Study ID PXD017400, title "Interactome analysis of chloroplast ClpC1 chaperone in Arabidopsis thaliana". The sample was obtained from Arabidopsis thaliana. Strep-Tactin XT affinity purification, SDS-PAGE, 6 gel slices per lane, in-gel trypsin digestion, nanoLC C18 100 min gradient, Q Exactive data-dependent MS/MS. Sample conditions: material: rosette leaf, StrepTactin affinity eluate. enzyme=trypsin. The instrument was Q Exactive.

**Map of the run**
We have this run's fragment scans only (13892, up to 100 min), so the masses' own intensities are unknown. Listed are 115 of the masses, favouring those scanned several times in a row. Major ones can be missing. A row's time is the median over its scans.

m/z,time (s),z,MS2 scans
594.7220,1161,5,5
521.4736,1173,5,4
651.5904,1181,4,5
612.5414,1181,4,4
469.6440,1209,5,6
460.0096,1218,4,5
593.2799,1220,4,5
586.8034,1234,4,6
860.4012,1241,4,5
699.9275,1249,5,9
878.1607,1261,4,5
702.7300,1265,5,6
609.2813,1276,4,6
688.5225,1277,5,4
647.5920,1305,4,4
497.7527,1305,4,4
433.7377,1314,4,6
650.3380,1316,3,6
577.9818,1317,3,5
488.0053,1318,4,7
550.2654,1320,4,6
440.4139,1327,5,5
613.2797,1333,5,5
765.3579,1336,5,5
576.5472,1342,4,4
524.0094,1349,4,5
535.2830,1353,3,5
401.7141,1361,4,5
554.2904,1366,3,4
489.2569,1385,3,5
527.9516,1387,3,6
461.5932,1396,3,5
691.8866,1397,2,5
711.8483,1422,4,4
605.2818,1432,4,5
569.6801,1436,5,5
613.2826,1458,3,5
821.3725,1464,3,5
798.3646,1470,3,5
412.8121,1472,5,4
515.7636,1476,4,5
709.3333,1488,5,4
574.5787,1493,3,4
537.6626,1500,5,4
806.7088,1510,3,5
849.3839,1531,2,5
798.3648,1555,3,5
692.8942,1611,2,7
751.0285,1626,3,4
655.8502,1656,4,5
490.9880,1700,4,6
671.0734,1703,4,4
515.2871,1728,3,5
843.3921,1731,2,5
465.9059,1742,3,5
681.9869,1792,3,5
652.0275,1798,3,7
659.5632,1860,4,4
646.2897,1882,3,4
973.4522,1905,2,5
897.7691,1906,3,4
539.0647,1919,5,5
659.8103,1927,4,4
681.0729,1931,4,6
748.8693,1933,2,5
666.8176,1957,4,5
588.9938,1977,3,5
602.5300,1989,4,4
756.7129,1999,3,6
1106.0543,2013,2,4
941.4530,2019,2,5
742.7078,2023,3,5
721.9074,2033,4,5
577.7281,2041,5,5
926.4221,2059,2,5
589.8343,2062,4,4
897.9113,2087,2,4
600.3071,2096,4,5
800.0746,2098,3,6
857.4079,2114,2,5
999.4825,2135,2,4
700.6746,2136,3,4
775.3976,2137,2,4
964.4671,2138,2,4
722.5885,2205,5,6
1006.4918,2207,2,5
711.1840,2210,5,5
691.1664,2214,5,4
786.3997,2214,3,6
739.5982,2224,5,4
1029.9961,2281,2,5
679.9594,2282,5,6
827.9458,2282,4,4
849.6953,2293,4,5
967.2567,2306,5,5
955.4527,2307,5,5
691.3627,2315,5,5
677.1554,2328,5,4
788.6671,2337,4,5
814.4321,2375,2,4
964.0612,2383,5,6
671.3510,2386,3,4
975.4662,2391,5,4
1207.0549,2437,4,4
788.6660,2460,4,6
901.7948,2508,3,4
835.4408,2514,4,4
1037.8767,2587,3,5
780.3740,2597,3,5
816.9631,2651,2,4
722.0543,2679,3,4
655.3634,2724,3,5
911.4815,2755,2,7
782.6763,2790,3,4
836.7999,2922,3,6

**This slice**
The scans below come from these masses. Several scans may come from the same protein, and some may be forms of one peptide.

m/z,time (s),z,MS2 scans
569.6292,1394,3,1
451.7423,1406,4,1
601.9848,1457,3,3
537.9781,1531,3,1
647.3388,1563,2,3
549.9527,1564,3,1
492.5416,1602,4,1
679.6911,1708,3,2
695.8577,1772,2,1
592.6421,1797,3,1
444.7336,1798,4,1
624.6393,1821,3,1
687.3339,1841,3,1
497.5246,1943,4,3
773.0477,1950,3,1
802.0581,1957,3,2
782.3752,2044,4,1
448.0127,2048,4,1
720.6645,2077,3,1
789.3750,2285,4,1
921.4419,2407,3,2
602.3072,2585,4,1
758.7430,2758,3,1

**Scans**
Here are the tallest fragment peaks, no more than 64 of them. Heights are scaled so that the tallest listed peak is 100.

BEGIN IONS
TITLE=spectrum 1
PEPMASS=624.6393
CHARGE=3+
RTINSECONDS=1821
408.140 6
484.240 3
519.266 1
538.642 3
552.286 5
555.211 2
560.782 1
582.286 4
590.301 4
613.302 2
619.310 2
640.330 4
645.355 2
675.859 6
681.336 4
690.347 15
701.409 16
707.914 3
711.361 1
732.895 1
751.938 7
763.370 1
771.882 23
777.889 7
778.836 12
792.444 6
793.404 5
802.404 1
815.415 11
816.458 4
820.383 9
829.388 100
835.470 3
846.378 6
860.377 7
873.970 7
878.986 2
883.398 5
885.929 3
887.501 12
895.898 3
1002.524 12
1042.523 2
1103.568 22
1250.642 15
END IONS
Peaks accounted for:
  645.36 y5
  887.50 y8 +GGK
  1002.52 y9 +D
  1103.57 y10 +T
  552.29 y10²⁺
  1250.64 y11 +F
  690.35 y12²⁺ +E
  771.88 y13²⁺ +Y
  829.39 y14²⁺ +D
  885.93 y15²⁺ +I
  681.34 y12-H2O²⁺
  763.37 y13-NH3²⁺
  820.38 y14-H2O²⁺
  408.14 int. DYE
  555.21 int. DYEF
ID: TIDYEFTDGGKEVELR (secure)
Protein: Probable inactive shikimate kinase like 2, chloroplastic (SKL2, O82290)

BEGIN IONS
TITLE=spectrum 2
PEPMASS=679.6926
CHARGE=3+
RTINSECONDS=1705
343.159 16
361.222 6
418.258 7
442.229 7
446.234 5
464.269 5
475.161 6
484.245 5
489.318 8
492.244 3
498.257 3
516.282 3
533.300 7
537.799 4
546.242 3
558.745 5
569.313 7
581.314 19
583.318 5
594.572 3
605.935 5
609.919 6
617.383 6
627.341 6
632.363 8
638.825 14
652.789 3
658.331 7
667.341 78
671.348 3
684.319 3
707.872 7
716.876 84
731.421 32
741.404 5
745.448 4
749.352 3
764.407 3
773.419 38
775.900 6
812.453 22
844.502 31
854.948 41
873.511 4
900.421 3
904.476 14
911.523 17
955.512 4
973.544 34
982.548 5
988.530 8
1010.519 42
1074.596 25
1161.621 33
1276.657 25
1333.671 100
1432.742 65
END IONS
Peaks accounted for:
  361.22 y3 +VSR
  489.32 y4 +K
  617.38 y5 +Q
  731.42 y6 +N
  844.50 y7 +I
  973.54 y8 +E
  1074.60 y9 +T
  537.80 y9²⁺
  1161.62 y10 +S
  581.31 y10²⁺
  1276.66 y11 +D
  638.83 y11²⁺
  1333.67 y12 +G
  667.34 y12²⁺
  1432.74 y13 +V
  716.88 y13²⁺
  773.42 y14²⁺ +I
  854.95 y15²⁺ +Y
  492.24 b5
  658.33 y12-H2O²⁺
  707.87 y13-H2O²⁺
  764.41 y14-H2O²⁺
ID: GASIYIVGDSTEINQKVSR (secure)
Protein: Probable inactive shikimate kinase like 2, chloroplastic (SKL2, O82290)

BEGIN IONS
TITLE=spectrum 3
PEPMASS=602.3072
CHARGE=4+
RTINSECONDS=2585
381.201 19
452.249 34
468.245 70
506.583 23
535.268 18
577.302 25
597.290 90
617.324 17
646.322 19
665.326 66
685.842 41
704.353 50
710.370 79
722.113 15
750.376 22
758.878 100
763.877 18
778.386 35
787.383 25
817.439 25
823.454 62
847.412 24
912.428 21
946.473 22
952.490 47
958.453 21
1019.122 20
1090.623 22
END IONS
Peaks accounted for:
  468.25 y4
  597.29 y5 +E
  710.37 y6 +L
  823.45 y7 +L
  952.49 y8 +E
  758.88 y13²⁺
  535.27 y14³⁺ +S
  912.43 y16²⁺ +GY
  646.32 y17³⁺ +L
  665.33 y18³⁺ +G
  452.25 b5-H2O
ID: ELAVGLGYSPLDSKELLESFSK and an aluminium ion in place of three protons (+23.958 Da), position not fixed by the fragments (uncertain)
Protein: Probable inactive shikimate kinase like 2, chloroplastic (SKL2, O82290), if the peptide is right

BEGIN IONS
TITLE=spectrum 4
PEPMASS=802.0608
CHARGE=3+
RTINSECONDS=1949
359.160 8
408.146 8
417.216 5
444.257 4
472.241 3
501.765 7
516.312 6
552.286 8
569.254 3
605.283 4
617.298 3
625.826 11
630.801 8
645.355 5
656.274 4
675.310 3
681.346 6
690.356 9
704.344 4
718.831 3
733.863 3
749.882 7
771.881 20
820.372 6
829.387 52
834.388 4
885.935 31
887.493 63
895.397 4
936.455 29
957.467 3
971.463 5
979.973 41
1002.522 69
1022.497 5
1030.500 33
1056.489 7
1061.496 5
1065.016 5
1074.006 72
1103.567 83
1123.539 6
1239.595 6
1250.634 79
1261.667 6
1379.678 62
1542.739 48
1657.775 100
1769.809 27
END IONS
Relative to scan 1, the neutral mass is about 532.26 Da heavier. Shared peaks include scan 1's y9, y10, y10²⁺, y11, y12²⁺, y13²⁺, y14²⁺ and y15²⁺.
Peaks accounted for:
  516.31 y4
  645.36 y5 +E
  887.49 y8 +GGK
  444.26 y8²⁺
  1002.52 y9 +D
  501.77 y9²⁺
  1103.57 y10 +T
  552.29 y10²⁺
  1250.63 y11 +F
  625.83 y11²⁺
  1379.68 y12 +E
  690.36 y12²⁺
  1542.74 y13 +Y
  771.88 y13²⁺
  1657.78 y14 +D
  829.39 y14²⁺
  885.94 y15²⁺ +I
  936.46 y16²⁺ +T
  979.97 y17²⁺ +S
  1030.50 y18²⁺ +T
  1074.01 y19²⁺ +S
  1123.54 y20²⁺ +V
  617.30 y11-NH3²⁺
  681.35 y12-H2O²⁺
  820.37 y14-H2O²⁺
  971.46 y17-NH3²⁺
  1065.02 y19-H2O²⁺
ID: SAVSTSTIDYEFTDGGKEVELR (probable)
Protein: Probable inactive shikimate kinase like 2, chloroplastic (SKL2, O82290)

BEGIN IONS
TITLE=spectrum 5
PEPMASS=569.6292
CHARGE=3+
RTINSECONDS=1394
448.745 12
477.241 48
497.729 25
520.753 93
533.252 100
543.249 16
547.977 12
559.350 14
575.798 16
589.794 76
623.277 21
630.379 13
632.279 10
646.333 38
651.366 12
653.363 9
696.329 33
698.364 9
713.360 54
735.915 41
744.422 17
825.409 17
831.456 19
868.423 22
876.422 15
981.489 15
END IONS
Peaks accounted for:
  559.35 y5
  630.38 y6 +A
  744.42 y7 +N
  831.46 y8 +S
  543.25 b4
  713.36 b6 +IG
  876.42 b7 +Y
  632.28 b11²⁺
  696.33 b6-NH3
  623.28 b11-H2O²⁺
ID: QEREIGYSNADVVVK (secure)
Protein: Probable inactive shikimate kinase like 2, chloroplastic (SKL2, O82290)

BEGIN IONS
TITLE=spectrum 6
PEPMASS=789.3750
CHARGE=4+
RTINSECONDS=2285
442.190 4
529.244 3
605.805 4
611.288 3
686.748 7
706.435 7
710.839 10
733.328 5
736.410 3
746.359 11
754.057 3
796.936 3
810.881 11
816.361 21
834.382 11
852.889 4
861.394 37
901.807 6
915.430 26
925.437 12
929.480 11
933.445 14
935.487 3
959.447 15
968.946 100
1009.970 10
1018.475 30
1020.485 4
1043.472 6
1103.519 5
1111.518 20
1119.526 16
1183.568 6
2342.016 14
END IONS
Peaks accounted for:
  710.84 y12²⁺
  746.36 y13²⁺ +A
  810.88 y14²⁺ +E
  861.39 y15²⁺ +T
  925.44 y16²⁺ +Q
  968.95 y17²⁺ +S
  1018.48 y18²⁺ +V
  1111.52 y19²⁺ +W
  959.45 y25³⁺
  529.24 b4
  733.33 b6 +GF
  834.38 b7 +T
  933.45 b8 +V
  1119.53 b9 +W
  929.48 y8-NH3
  852.89 y15-NH3²⁺
  1009.97 y18-NH3²⁺
  816.36 b7-H2O
  915.43 b8-H2O
ID: [+27.9949]-HLYSGFTVWVSQTEATDEESAKEEARR (outside chance)
Protein: Probable inactive shikimate kinase like 2, chloroplastic (SKL2, O82290), if the peptide is right

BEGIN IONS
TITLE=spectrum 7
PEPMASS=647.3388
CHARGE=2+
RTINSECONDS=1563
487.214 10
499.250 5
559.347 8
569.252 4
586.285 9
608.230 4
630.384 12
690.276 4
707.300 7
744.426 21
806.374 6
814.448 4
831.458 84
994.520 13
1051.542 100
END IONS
Against scan 5, the neutral mass is about 413.20 Da lighter. Shared peaks include that scan's y5, y6, y7 and y8.
Peaks accounted for:
  559.35 y5
  630.38 y6 +A
  744.43 y7 +N
  831.46 y8 +S
  994.52 y9 +Y
  1051.54 y10 +G
ID: EIGYSNADVVVK (secure)
Protein: Probable inactive shikimate kinase like 2, chloroplastic (SKL2, O82290)

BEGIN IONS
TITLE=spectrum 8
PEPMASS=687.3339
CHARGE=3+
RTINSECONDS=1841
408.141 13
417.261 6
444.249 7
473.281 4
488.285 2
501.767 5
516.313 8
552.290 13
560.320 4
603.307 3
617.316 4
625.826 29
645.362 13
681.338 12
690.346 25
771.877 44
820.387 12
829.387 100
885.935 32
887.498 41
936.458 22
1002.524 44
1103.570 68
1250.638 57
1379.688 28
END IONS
Compared with scan 1, this peptide measures about 188.08 Da heavier. Recurring here: that scan's y9, y10, y10²⁺, y11, y12²⁺, y13²⁺, y14²⁺ and y15²⁺.
Peaks accounted for:
  516.31 y4
  645.36 y5 +E
  887.50 y8 +GGK
  444.25 y8²⁺
  1002.52 y9 +D
  501.77 y9²⁺
  1103.57 y10 +T
  552.29 y10²⁺
  1250.64 y11 +F
  625.83 y11²⁺
  1379.69 y12 +E
  690.35 y12²⁺
  771.88 y13²⁺ +Y
  829.39 y14²⁺ +D
  885.94 y15²⁺ +I
  936.46 y16²⁺ +T
  617.32 y11-NH3²⁺
  820.39 y14-H2O²⁺
  681.34 prec-H2O³⁺
  408.14 int. DYE
ID: TSTIDYEFTDGGKEVELR (secure)
Protein: Probable inactive shikimate kinase like 2, chloroplastic (SKL2, O82290)

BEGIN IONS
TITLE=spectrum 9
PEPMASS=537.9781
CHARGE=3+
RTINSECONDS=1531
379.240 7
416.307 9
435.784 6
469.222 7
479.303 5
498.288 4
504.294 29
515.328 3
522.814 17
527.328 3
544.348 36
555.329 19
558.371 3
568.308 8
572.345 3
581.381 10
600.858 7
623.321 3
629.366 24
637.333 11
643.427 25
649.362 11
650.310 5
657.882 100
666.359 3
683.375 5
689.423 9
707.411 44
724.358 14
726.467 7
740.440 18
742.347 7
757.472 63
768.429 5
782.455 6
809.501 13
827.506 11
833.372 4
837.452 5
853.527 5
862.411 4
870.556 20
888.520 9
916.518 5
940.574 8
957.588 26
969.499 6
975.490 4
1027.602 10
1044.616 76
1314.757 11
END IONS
Peaks accounted for:
  544.35 y4
  643.43 y5 +V
  757.47 y6 +N
  379.24 y6²⁺
  870.56 y7 +L
  435.78 y7²⁺
  957.59 y8 +S
  479.30 y8²⁺
  1044.62 y9 +S
  522.81 y9²⁺
  572.35 y10²⁺ +V
  600.86 y11²⁺ +G
  629.37 y12²⁺ +G
  1314.76 y13 +G
  657.88 y13²⁺
  707.41 y14²⁺ +V
  504.29 y15³⁺ +P
  568.31 b7
  969.50 b11
  527.33 y4-NH3
  740.44 y6-NH3
  853.53 y7-NH3
  940.57 y8-NH3
  1027.60 y9-NH3
  649.36 y13-NH3²⁺
  637.33 b8-H2O
  724.36 b9-H2O
  837.45 b10-H2O
ID: TPVGGGVSSLNVQLRK (secure)
Protein: Isocitrate dehydrogenase [NAD] regulatory subunit 1, mitochondrial (IDH1, Q8LFC0)

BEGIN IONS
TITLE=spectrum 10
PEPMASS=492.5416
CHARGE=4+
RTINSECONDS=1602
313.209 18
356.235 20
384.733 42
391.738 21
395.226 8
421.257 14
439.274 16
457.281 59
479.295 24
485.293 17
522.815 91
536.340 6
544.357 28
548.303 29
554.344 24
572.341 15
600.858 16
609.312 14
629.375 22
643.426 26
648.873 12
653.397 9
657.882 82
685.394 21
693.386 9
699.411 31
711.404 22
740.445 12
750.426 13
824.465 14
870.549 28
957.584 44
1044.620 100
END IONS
Against scan 9, this peptide measures about 355.22 Da heavier. Recurring here: scan 9's y8, y8²⁺, y9, y9²⁺, y10²⁺, y11²⁺, y12²⁺ and y13²⁺.
Peaks accounted for:
  544.36 y4
  643.43 y5 +V
  870.55 y7 +LN
  957.58 y8 +S
  479.30 y8²⁺
  1044.62 y9 +S
  522.82 y9²⁺
  572.34 y10²⁺ +V
  600.86 y11²⁺ +G
  629.38 y12²⁺ +G
  657.88 y13²⁺ +G
  356.24 b4
  457.28 b5 +T
  653.40 b7 +PV
  824.47 b10 +GGG
  740.45 y6-NH3
  648.87 y13-H2O²⁺
  439.27 b5-H2O
  693.39 b8-NH3
  750.43 b9-NH3
ID: GGLKTPVGGGVSSLNVQLRK (secure)
Protein: Isocitrate dehydrogenase [NAD] regulatory subunit 1, mitochondrial (IDH1, Q8LFC0)

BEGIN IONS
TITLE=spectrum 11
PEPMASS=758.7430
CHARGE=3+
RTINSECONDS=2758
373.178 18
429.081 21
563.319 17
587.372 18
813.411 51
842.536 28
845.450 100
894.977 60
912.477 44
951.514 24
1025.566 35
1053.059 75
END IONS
Peaks accounted for:
  587.37 y5
  842.54 y8 +AAI
  845.45 y16²⁺
  894.98 y17²⁺ +V
  951.51 y18²⁺ +L
  373.18 b4
ID: GLSDLVTDTDKASEAAILEVVK (uncertain)
Protein: Phosphatase IMPL1, chloroplastic (IMPL1, Q94F00), if the peptide is right

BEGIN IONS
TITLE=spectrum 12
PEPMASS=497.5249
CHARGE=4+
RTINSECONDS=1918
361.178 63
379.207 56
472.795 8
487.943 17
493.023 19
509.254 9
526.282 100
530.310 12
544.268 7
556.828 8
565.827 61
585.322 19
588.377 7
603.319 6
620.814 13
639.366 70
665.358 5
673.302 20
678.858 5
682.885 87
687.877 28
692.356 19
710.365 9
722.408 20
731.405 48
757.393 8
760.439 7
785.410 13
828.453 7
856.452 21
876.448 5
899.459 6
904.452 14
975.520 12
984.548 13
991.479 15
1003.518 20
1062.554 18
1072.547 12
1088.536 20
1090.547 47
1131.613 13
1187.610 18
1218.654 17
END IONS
Peaks accounted for:
  472.80 y8²⁺
  530.31 y9²⁺ +D
  565.83 y10²⁺ +A
  639.37 y11²⁺ +F
  682.89 y12²⁺ +S
  731.41 y13²⁺ +P
  487.94 y13³⁺
  379.21 b3 +HLQ
  526.28 b4 +F
  710.37 b6 +PS
  556.83 y10-H2O²⁺
  722.41 y13-H2O²⁺
  509.25 b4-NH3
  692.36 b6-H2O
  493.02 prec-H2O⁴⁺
ID: HLQFPSFADRLETAVKK (probable)
Protein: Isocitrate dehydrogenase [NAD] regulatory subunit 1, mitochondrial (IDH1, Q8LFC0)

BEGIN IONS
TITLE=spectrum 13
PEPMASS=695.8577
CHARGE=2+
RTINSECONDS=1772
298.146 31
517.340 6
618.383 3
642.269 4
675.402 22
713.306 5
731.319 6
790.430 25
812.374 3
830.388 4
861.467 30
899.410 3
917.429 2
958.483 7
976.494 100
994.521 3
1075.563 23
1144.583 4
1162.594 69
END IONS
Peaks accounted for:
  618.38 y6
  675.40 y7 +G
  790.43 y8 +D
  861.47 y9 +A
  976.49 y10 +D
  1075.56 y11 +V
  1162.59 y12 +S
  958.48 y10-H2O
  1144.58 y12-H2O
ID: DISVDADGTSLAVK (secure)
Protein: Probable inactive shikimate kinase like 2, chloroplastic (SKL2, O82290)

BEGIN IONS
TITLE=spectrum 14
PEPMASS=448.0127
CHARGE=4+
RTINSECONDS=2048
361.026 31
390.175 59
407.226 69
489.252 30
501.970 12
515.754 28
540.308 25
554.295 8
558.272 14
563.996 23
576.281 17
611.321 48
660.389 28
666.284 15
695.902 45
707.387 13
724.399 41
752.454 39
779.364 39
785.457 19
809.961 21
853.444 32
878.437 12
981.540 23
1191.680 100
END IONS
Peaks accounted for:
  407.23 y3 +PYK
  554.30 y4 +F
  611.32 y5 +G
  724.40 y6 +L
  853.44 y7 +E
  981.54 y8 +K
  1191.68 y10 +PL
  660.39 y11²⁺ +K
  695.90 y12²⁺ +A
  752.45 y13²⁺ +L
  501.97 y13³⁺
  809.96 y14²⁺ +D
  540.31 y14³⁺
  564.00 y15³⁺ +A
  707.39 y6-NH3
ID: VADLAKPLKELGFPYK (secure)
Protein: Universal stress protein PHOS32 (PHOS32, Q8VYN9)

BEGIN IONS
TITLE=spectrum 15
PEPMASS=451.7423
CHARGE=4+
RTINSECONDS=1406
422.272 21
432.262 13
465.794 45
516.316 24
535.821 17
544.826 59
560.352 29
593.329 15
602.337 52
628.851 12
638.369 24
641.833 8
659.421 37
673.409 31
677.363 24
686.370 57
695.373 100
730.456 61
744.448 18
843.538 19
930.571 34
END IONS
Peaks accounted for:
  432.26 y3 +EKR
  560.35 y4 +K
  659.42 y5 +V
  730.46 y6 +A
  843.54 y7 +L
  422.27 y7²⁺
  930.57 y8 +S
  465.79 y8²⁺
  516.32 y9²⁺ +T
  544.83 y10²⁺ +G
  602.34 y11²⁺ +D
  695.37 y13²⁺ +DA
  535.82 y10-H2O²⁺
  593.33 y11-H2O²⁺
  628.85 y12-H2O²⁺
  686.37 y13-H2O²⁺
ID: DISVDADGTSLAVKEKR (secure)
Protein: Probable inactive shikimate kinase like 2, chloroplastic (SKL2, O82290)

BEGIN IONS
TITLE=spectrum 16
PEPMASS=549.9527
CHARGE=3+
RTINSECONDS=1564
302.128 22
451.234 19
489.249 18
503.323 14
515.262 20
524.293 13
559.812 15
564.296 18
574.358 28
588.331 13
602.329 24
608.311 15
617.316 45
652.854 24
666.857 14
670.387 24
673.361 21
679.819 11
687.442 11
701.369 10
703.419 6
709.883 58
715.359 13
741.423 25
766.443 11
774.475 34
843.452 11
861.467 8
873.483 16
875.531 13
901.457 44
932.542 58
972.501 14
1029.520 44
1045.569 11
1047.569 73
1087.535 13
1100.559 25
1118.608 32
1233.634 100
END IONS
Compared with scan 15, the neutral mass is about 156.10 Da lighter. Moved by the same mass, divided by the ion's charge: that scan's y5 to 503.32 (y4 here), y6 to 574.36 (y5 here), y7 to 687.44 (y6 here), y8 to 774.48 (y7 here), y11²⁺ to 524.29 (y10²⁺ here).
Peaks accounted for:
  503.32 y4
  574.36 y5 +A
  687.44 y6 +L
  774.48 y7 +S
  875.53 y8 +T
  932.54 y9 +G
  1047.57 y10 +D
  524.29 y10²⁺
  1118.61 y11 +A
  559.81 y11²⁺
  1233.63 y12 +D
  617.32 y12²⁺
  666.86 y13²⁺ +V
  608.31 y12-H2O²⁺
  701.37 y14-H2O²⁺
ID: DISVDADGTSLAVKEK (secure)
Protein: Probable inactive shikimate kinase like 2, chloroplastic (SKL2, O82290)

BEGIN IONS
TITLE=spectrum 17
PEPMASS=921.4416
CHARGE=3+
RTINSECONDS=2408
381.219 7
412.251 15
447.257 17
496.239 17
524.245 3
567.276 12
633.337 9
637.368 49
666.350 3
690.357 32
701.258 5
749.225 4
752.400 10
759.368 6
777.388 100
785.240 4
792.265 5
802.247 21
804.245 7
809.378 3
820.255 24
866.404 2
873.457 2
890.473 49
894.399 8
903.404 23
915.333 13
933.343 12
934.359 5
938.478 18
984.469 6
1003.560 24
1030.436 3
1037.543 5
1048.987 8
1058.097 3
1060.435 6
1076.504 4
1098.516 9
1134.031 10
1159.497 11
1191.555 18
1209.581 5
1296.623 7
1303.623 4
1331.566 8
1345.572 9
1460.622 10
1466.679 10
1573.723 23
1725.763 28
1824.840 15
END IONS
Peaks accounted for:
  412.25 y4
  637.37 y6 +PQ
  752.40 y7 +D
  938.48 y8 +W
  1037.54 y9 +V
  1209.58 y11 +GD
  1296.62 y12 +S
  1573.72 y15 +GGY
  984.47 y19²⁺
  1048.99 y20²⁺ +E
  1098.52 y21²⁺ +V
  1134.03 y22²⁺ +A
  1191.56 y23²⁺ +D
  381.22 b4
  496.24 b5 +D
  567.28 b6 +A
  666.35 b7 +V
  1076.50 b11
  1303.62 b14 +IGG
  1466.68 b15 +Y
  1725.76 b18 +SGD
  1824.84 b19 +V
  777.39 b8-H2O
ID: [-17.0265]-QAVVDAVESGHIGGYSGDVWDPQPAPK (secure)
Protein: Formate dehydrogenase, chloroplastic/mitochondrial (FDH1, Q9S7E4)

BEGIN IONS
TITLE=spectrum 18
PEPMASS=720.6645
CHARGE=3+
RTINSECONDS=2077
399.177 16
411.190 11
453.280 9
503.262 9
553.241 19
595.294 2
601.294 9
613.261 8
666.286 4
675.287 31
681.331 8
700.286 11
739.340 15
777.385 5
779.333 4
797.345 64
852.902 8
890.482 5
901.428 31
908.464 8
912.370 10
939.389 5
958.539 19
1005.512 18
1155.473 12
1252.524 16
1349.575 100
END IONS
Peaks accounted for:
  613.26 y6
  700.29 y7 +S
  797.35 y8 +P
  399.18 y8²⁺
  912.37 y9 +D
  1155.47 y11 +GW
  1252.52 y12 +P
  1349.58 y13 +P
  675.29 y13²⁺
  739.34 y14²⁺ +K
  852.90 y16²⁺ +NI
  901.43 y17²⁺ +P
  908.46 b8
  1005.51 b9 +P
  503.26 b9²⁺
  779.33 y8-H2O
  666.29 b6-NH3
  453.28 int. PNIK
  553.24 int. PPGWD
ID: GDWPNIKPPGWDPSSDTGPH (secure)
Protein: Probable inactive shikimate kinase like 2, chloroplastic (SKL2, O82290)

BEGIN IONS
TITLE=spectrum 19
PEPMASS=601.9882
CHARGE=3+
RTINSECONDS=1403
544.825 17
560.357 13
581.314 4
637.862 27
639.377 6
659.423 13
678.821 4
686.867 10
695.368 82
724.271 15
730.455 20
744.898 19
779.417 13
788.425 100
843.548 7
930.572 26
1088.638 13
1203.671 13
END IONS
Same neutral mass as scan 15, at another charge and at about the same time. Shared peaks include scan 15's y4, y5, y6, y7, y8, y10²⁺ and y13²⁺.
Peaks accounted for:
  560.36 y4
  659.42 y5 +V
  730.46 y6 +A
  843.55 y7 +L
  930.57 y8 +S
  1088.64 y10 +GT
  544.83 y10²⁺
  1203.67 y11 +D
  637.86 y12²⁺ +A
  695.37 y13²⁺ +D
  744.90 y14²⁺ +V
  788.43 y15²⁺ +S
  686.87 y13-NH3²⁺
  779.42 y15-H2O²⁺
ID: DISVDADGTSLAVKEKR (secure)
Protein: Probable inactive shikimate kinase like 2, chloroplastic (SKL2, O82290)

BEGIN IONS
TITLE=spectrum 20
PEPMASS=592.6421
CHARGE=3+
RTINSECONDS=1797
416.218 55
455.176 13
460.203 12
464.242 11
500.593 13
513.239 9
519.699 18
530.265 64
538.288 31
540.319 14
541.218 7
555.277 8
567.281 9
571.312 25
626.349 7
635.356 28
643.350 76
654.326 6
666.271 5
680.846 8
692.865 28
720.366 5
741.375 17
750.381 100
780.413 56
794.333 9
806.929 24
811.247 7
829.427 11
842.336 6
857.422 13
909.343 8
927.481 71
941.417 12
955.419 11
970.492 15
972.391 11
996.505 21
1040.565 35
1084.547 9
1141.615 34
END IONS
Peaks accounted for:
  416.22 y4
  530.27 y5 +N
  643.35 y6 +L
  780.41 y7 +H
  927.48 y8 +F
  464.24 y8²⁺
  1040.57 y9 +I
  1141.62 y10 +T
  571.31 y10²⁺
  635.36 y11²⁺ +K
  692.87 y12²⁺ +D
  750.38 y13²⁺ +D
  500.59 y13³⁺
  806.93 y14²⁺ +L
  538.29 y14³⁺
  996.51 b8
  567.28 b9²⁺ +H
  680.85 b11²⁺ +LN
  513.24 y5-NH3
  626.35 y11-H2O²⁺
  741.38 y13-H2O²⁺
  720.37 b12-H2O²⁺
  460.20 int. DDKT
ID: YLDDKTIFHLNPSGR (secure)
Protein: S-adenosylmethionine synthase 2 (SAM2, P17562)

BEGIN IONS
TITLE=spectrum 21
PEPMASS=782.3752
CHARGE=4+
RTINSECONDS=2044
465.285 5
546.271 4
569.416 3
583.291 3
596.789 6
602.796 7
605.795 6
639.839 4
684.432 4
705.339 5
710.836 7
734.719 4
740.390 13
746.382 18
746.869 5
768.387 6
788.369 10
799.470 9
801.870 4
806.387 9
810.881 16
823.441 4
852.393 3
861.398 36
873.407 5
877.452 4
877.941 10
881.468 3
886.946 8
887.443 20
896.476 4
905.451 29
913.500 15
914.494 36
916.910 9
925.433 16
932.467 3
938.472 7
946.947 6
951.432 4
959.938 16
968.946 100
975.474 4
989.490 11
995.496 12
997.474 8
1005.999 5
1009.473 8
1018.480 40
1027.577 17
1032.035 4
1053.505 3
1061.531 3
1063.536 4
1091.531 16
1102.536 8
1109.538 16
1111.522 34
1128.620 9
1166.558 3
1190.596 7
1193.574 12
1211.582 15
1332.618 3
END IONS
Peaks accounted for:
  602.80 y10²⁺
  710.84 y12²⁺ +TD
  810.88 y14²⁺ +EA
  861.40 y15²⁺ +T
  925.43 y16²⁺ +Q
  968.95 y17²⁺ +S
  1018.48 y18²⁺ +V
  1111.52 y19²⁺ +W
  1211.58 y21²⁺ +TV
  705.34 b6
  806.39 b7 +T
  905.45 b8 +V
  1091.53 b9 +W
  546.27 b9²⁺
  1190.60 b10 +V
  801.87 y14-H2O²⁺
  852.39 y15-H2O²⁺
  916.91 y16-NH3²⁺
  959.94 y17-H2O²⁺
  1009.47 y18-H2O²⁺
  1102.54 y19-H2O²⁺
  788.37 b7-H2O
  887.44 b8-H2O
  877.45 a8
  1063.54 a9
ID: HLYSGFTVWVSQTEATDEESAKEEARR (probable)
Protein: Probable inactive shikimate kinase like 2, chloroplastic (SKL2, O82290)

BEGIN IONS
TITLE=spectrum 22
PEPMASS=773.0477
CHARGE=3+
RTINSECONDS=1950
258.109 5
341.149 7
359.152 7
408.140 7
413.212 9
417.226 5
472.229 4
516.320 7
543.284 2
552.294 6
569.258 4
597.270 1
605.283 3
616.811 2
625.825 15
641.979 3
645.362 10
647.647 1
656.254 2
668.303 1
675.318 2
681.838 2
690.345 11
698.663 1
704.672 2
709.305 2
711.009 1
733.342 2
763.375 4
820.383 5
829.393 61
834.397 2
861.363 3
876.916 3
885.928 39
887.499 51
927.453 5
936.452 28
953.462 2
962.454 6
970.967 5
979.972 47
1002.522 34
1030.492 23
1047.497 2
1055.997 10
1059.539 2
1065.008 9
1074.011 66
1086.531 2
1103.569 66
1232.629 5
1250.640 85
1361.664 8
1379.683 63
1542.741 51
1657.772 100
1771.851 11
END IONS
Against scan 4, the neutral mass is about 87.04 Da lighter. Shared peaks include scan 4's y13, y14, y14²⁺, y15²⁺, y16²⁺, y17²⁺, y18²⁺ and y19²⁺.
Peaks accounted for:
  516.32 y4
  645.36 y5 +E
  887.50 y8 +GGK
  1002.52 y9 +D
  1103.57 y10 +T
  552.29 y10²⁺
  1250.64 y11 +F
  625.83 y11²⁺
  1379.68 y12 +E
  690.35 y12²⁺
  1542.74 y13 +Y
  1657.77 y14 +D
  829.39 y14²⁺
  885.93 y15²⁺ +I
  936.45 y16²⁺ +T
  979.97 y17²⁺ +S
  1030.49 y18²⁺ +T
  1074.01 y19²⁺ +S
  1086.53 y10-NH3
  543.28 y10-H2O²⁺
  1232.63 y11-H2O
  616.81 y11-H2O²⁺
  1361.66 y12-H2O
  681.84 y12-NH3²⁺
  763.38 y13-NH3²⁺
  820.38 y14-H2O²⁺
  876.92 y15-H2O²⁺
  927.45 y16-H2O²⁺
  970.97 y17-H2O²⁺
  1065.01 y19-H2O²⁺
  408.14 int. DYE
ID: AVSTSTIDYEFTDGGKEVELR (secure)
Protein: Probable inactive shikimate kinase like 2, chloroplastic (SKL2, O82290)

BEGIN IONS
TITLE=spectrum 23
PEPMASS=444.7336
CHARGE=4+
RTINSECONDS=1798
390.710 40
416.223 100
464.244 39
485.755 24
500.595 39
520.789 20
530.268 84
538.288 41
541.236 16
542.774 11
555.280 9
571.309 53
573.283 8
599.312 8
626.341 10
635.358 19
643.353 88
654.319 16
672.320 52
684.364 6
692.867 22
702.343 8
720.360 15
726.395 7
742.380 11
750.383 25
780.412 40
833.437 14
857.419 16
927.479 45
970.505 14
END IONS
The same neutral mass as scan 20, at another charge and at about the same time. Recurring here: that scan's y8, y8²⁺, y10²⁺, y11²⁺, y12²⁺, y13²⁺, y13³⁺ and y14³⁺.
Peaks accounted for:
  416.22 y4
  530.27 y5 +N
  643.35 y6 +L
  780.41 y7 +H
  390.71 y7²⁺
  927.48 y8 +F
  464.24 y8²⁺
  520.79 y9²⁺ +I
  571.31 y10²⁺ +T
  635.36 y11²⁺ +K
  692.87 y12²⁺ +D
  750.38 y13²⁺ +D
  500.60 y13³⁺
  538.29 y14³⁺ +L
  684.36 y12-NH3²⁺
ID: YLDDKTIFHLNPSGR (secure)
Protein: S-adenosylmethionine synthase 2 (SAM2, P17562)

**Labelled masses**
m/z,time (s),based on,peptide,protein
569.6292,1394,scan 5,QEREIGYSNADVVVK,SKL2
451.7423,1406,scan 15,DISVDADGTSLAVKEKR,SKL2
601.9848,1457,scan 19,DISVDADGTSLAVKEKR,SKL2
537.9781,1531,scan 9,TPVGGGVSSLNVQLRK,IDH1
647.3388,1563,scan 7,EIGYSNADVVVK,SKL2
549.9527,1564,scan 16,DISVDADGTSLAVKEK,SKL2
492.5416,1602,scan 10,GGLKTPVGGGVSSLNVQLRK,IDH1
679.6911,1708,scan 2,GASIYIVGDSTEINQKVSR,SKL2
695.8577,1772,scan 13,DISVDADGTSLAVK,SKL2
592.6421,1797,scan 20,YLDDKTIFHLNPSGR,SAM2
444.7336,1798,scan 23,YLDDKTIFHLNPSGR,SAM2
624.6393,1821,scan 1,TIDYEFTDGGKEVELR,SKL2
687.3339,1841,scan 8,TSTIDYEFTDGGKEVELR,SKL2
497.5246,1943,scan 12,HLQFPSFADRLETAVKK,IDH1
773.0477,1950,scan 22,AVSTSTIDYEFTDGGKEVELR,SKL2
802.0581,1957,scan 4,SAVSTSTIDYEFTDGGKEVELR,SKL2
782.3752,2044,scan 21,HLYSGFTVWVSQTEATDEESAKEEARR,SKL2
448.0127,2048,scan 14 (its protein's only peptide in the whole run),VADLAKPLKELGFPYK,PHOS32 (rests on one peptide)
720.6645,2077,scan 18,GDWPNIKPPGWDPSSDTGPH,SKL2
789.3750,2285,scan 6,[+27.9949]-HLYSGFTVWVSQTEATDEESAKEEARR (only a guess),"SKL2, if the peptide is right"
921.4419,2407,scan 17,[-17.0265]-QAVVDAVESGHIGGYSGDVWDPQPAPK,FDH1
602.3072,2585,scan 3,"ELAVGLGYSPLDSKELLESFSK plus an aluminium ion in place of three protons (+23.958 Da), site not determined (only a guess)","SKL2, if the peptide is right"
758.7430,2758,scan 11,GLSDLVTDTDKASEAAILEVVK (uncertain),"IMPL1, if the peptide is right"

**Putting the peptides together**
- Scans 1, 2, 4, 5, 7, 8, 13, 15, 16, 18, 19, 21 and 22: 12 peptides of Probable inactive shikimate kinase like 2, chloroplastic (SKL2, O82290). These scans cover residues 71-92, 105-121, 185-203, 277-303, 306-320 and 364-383 of its 387 residues. Scans 3 and 6 may belong here too.
- Scans 9, 10 and 12: 3 peptides of Isocitrate dehydrogenase [NAD] regulatory subunit 1, mitochondrial (IDH1, Q8LFC0). These scans cover residues 98-117 and 321-337 of its 367 residues.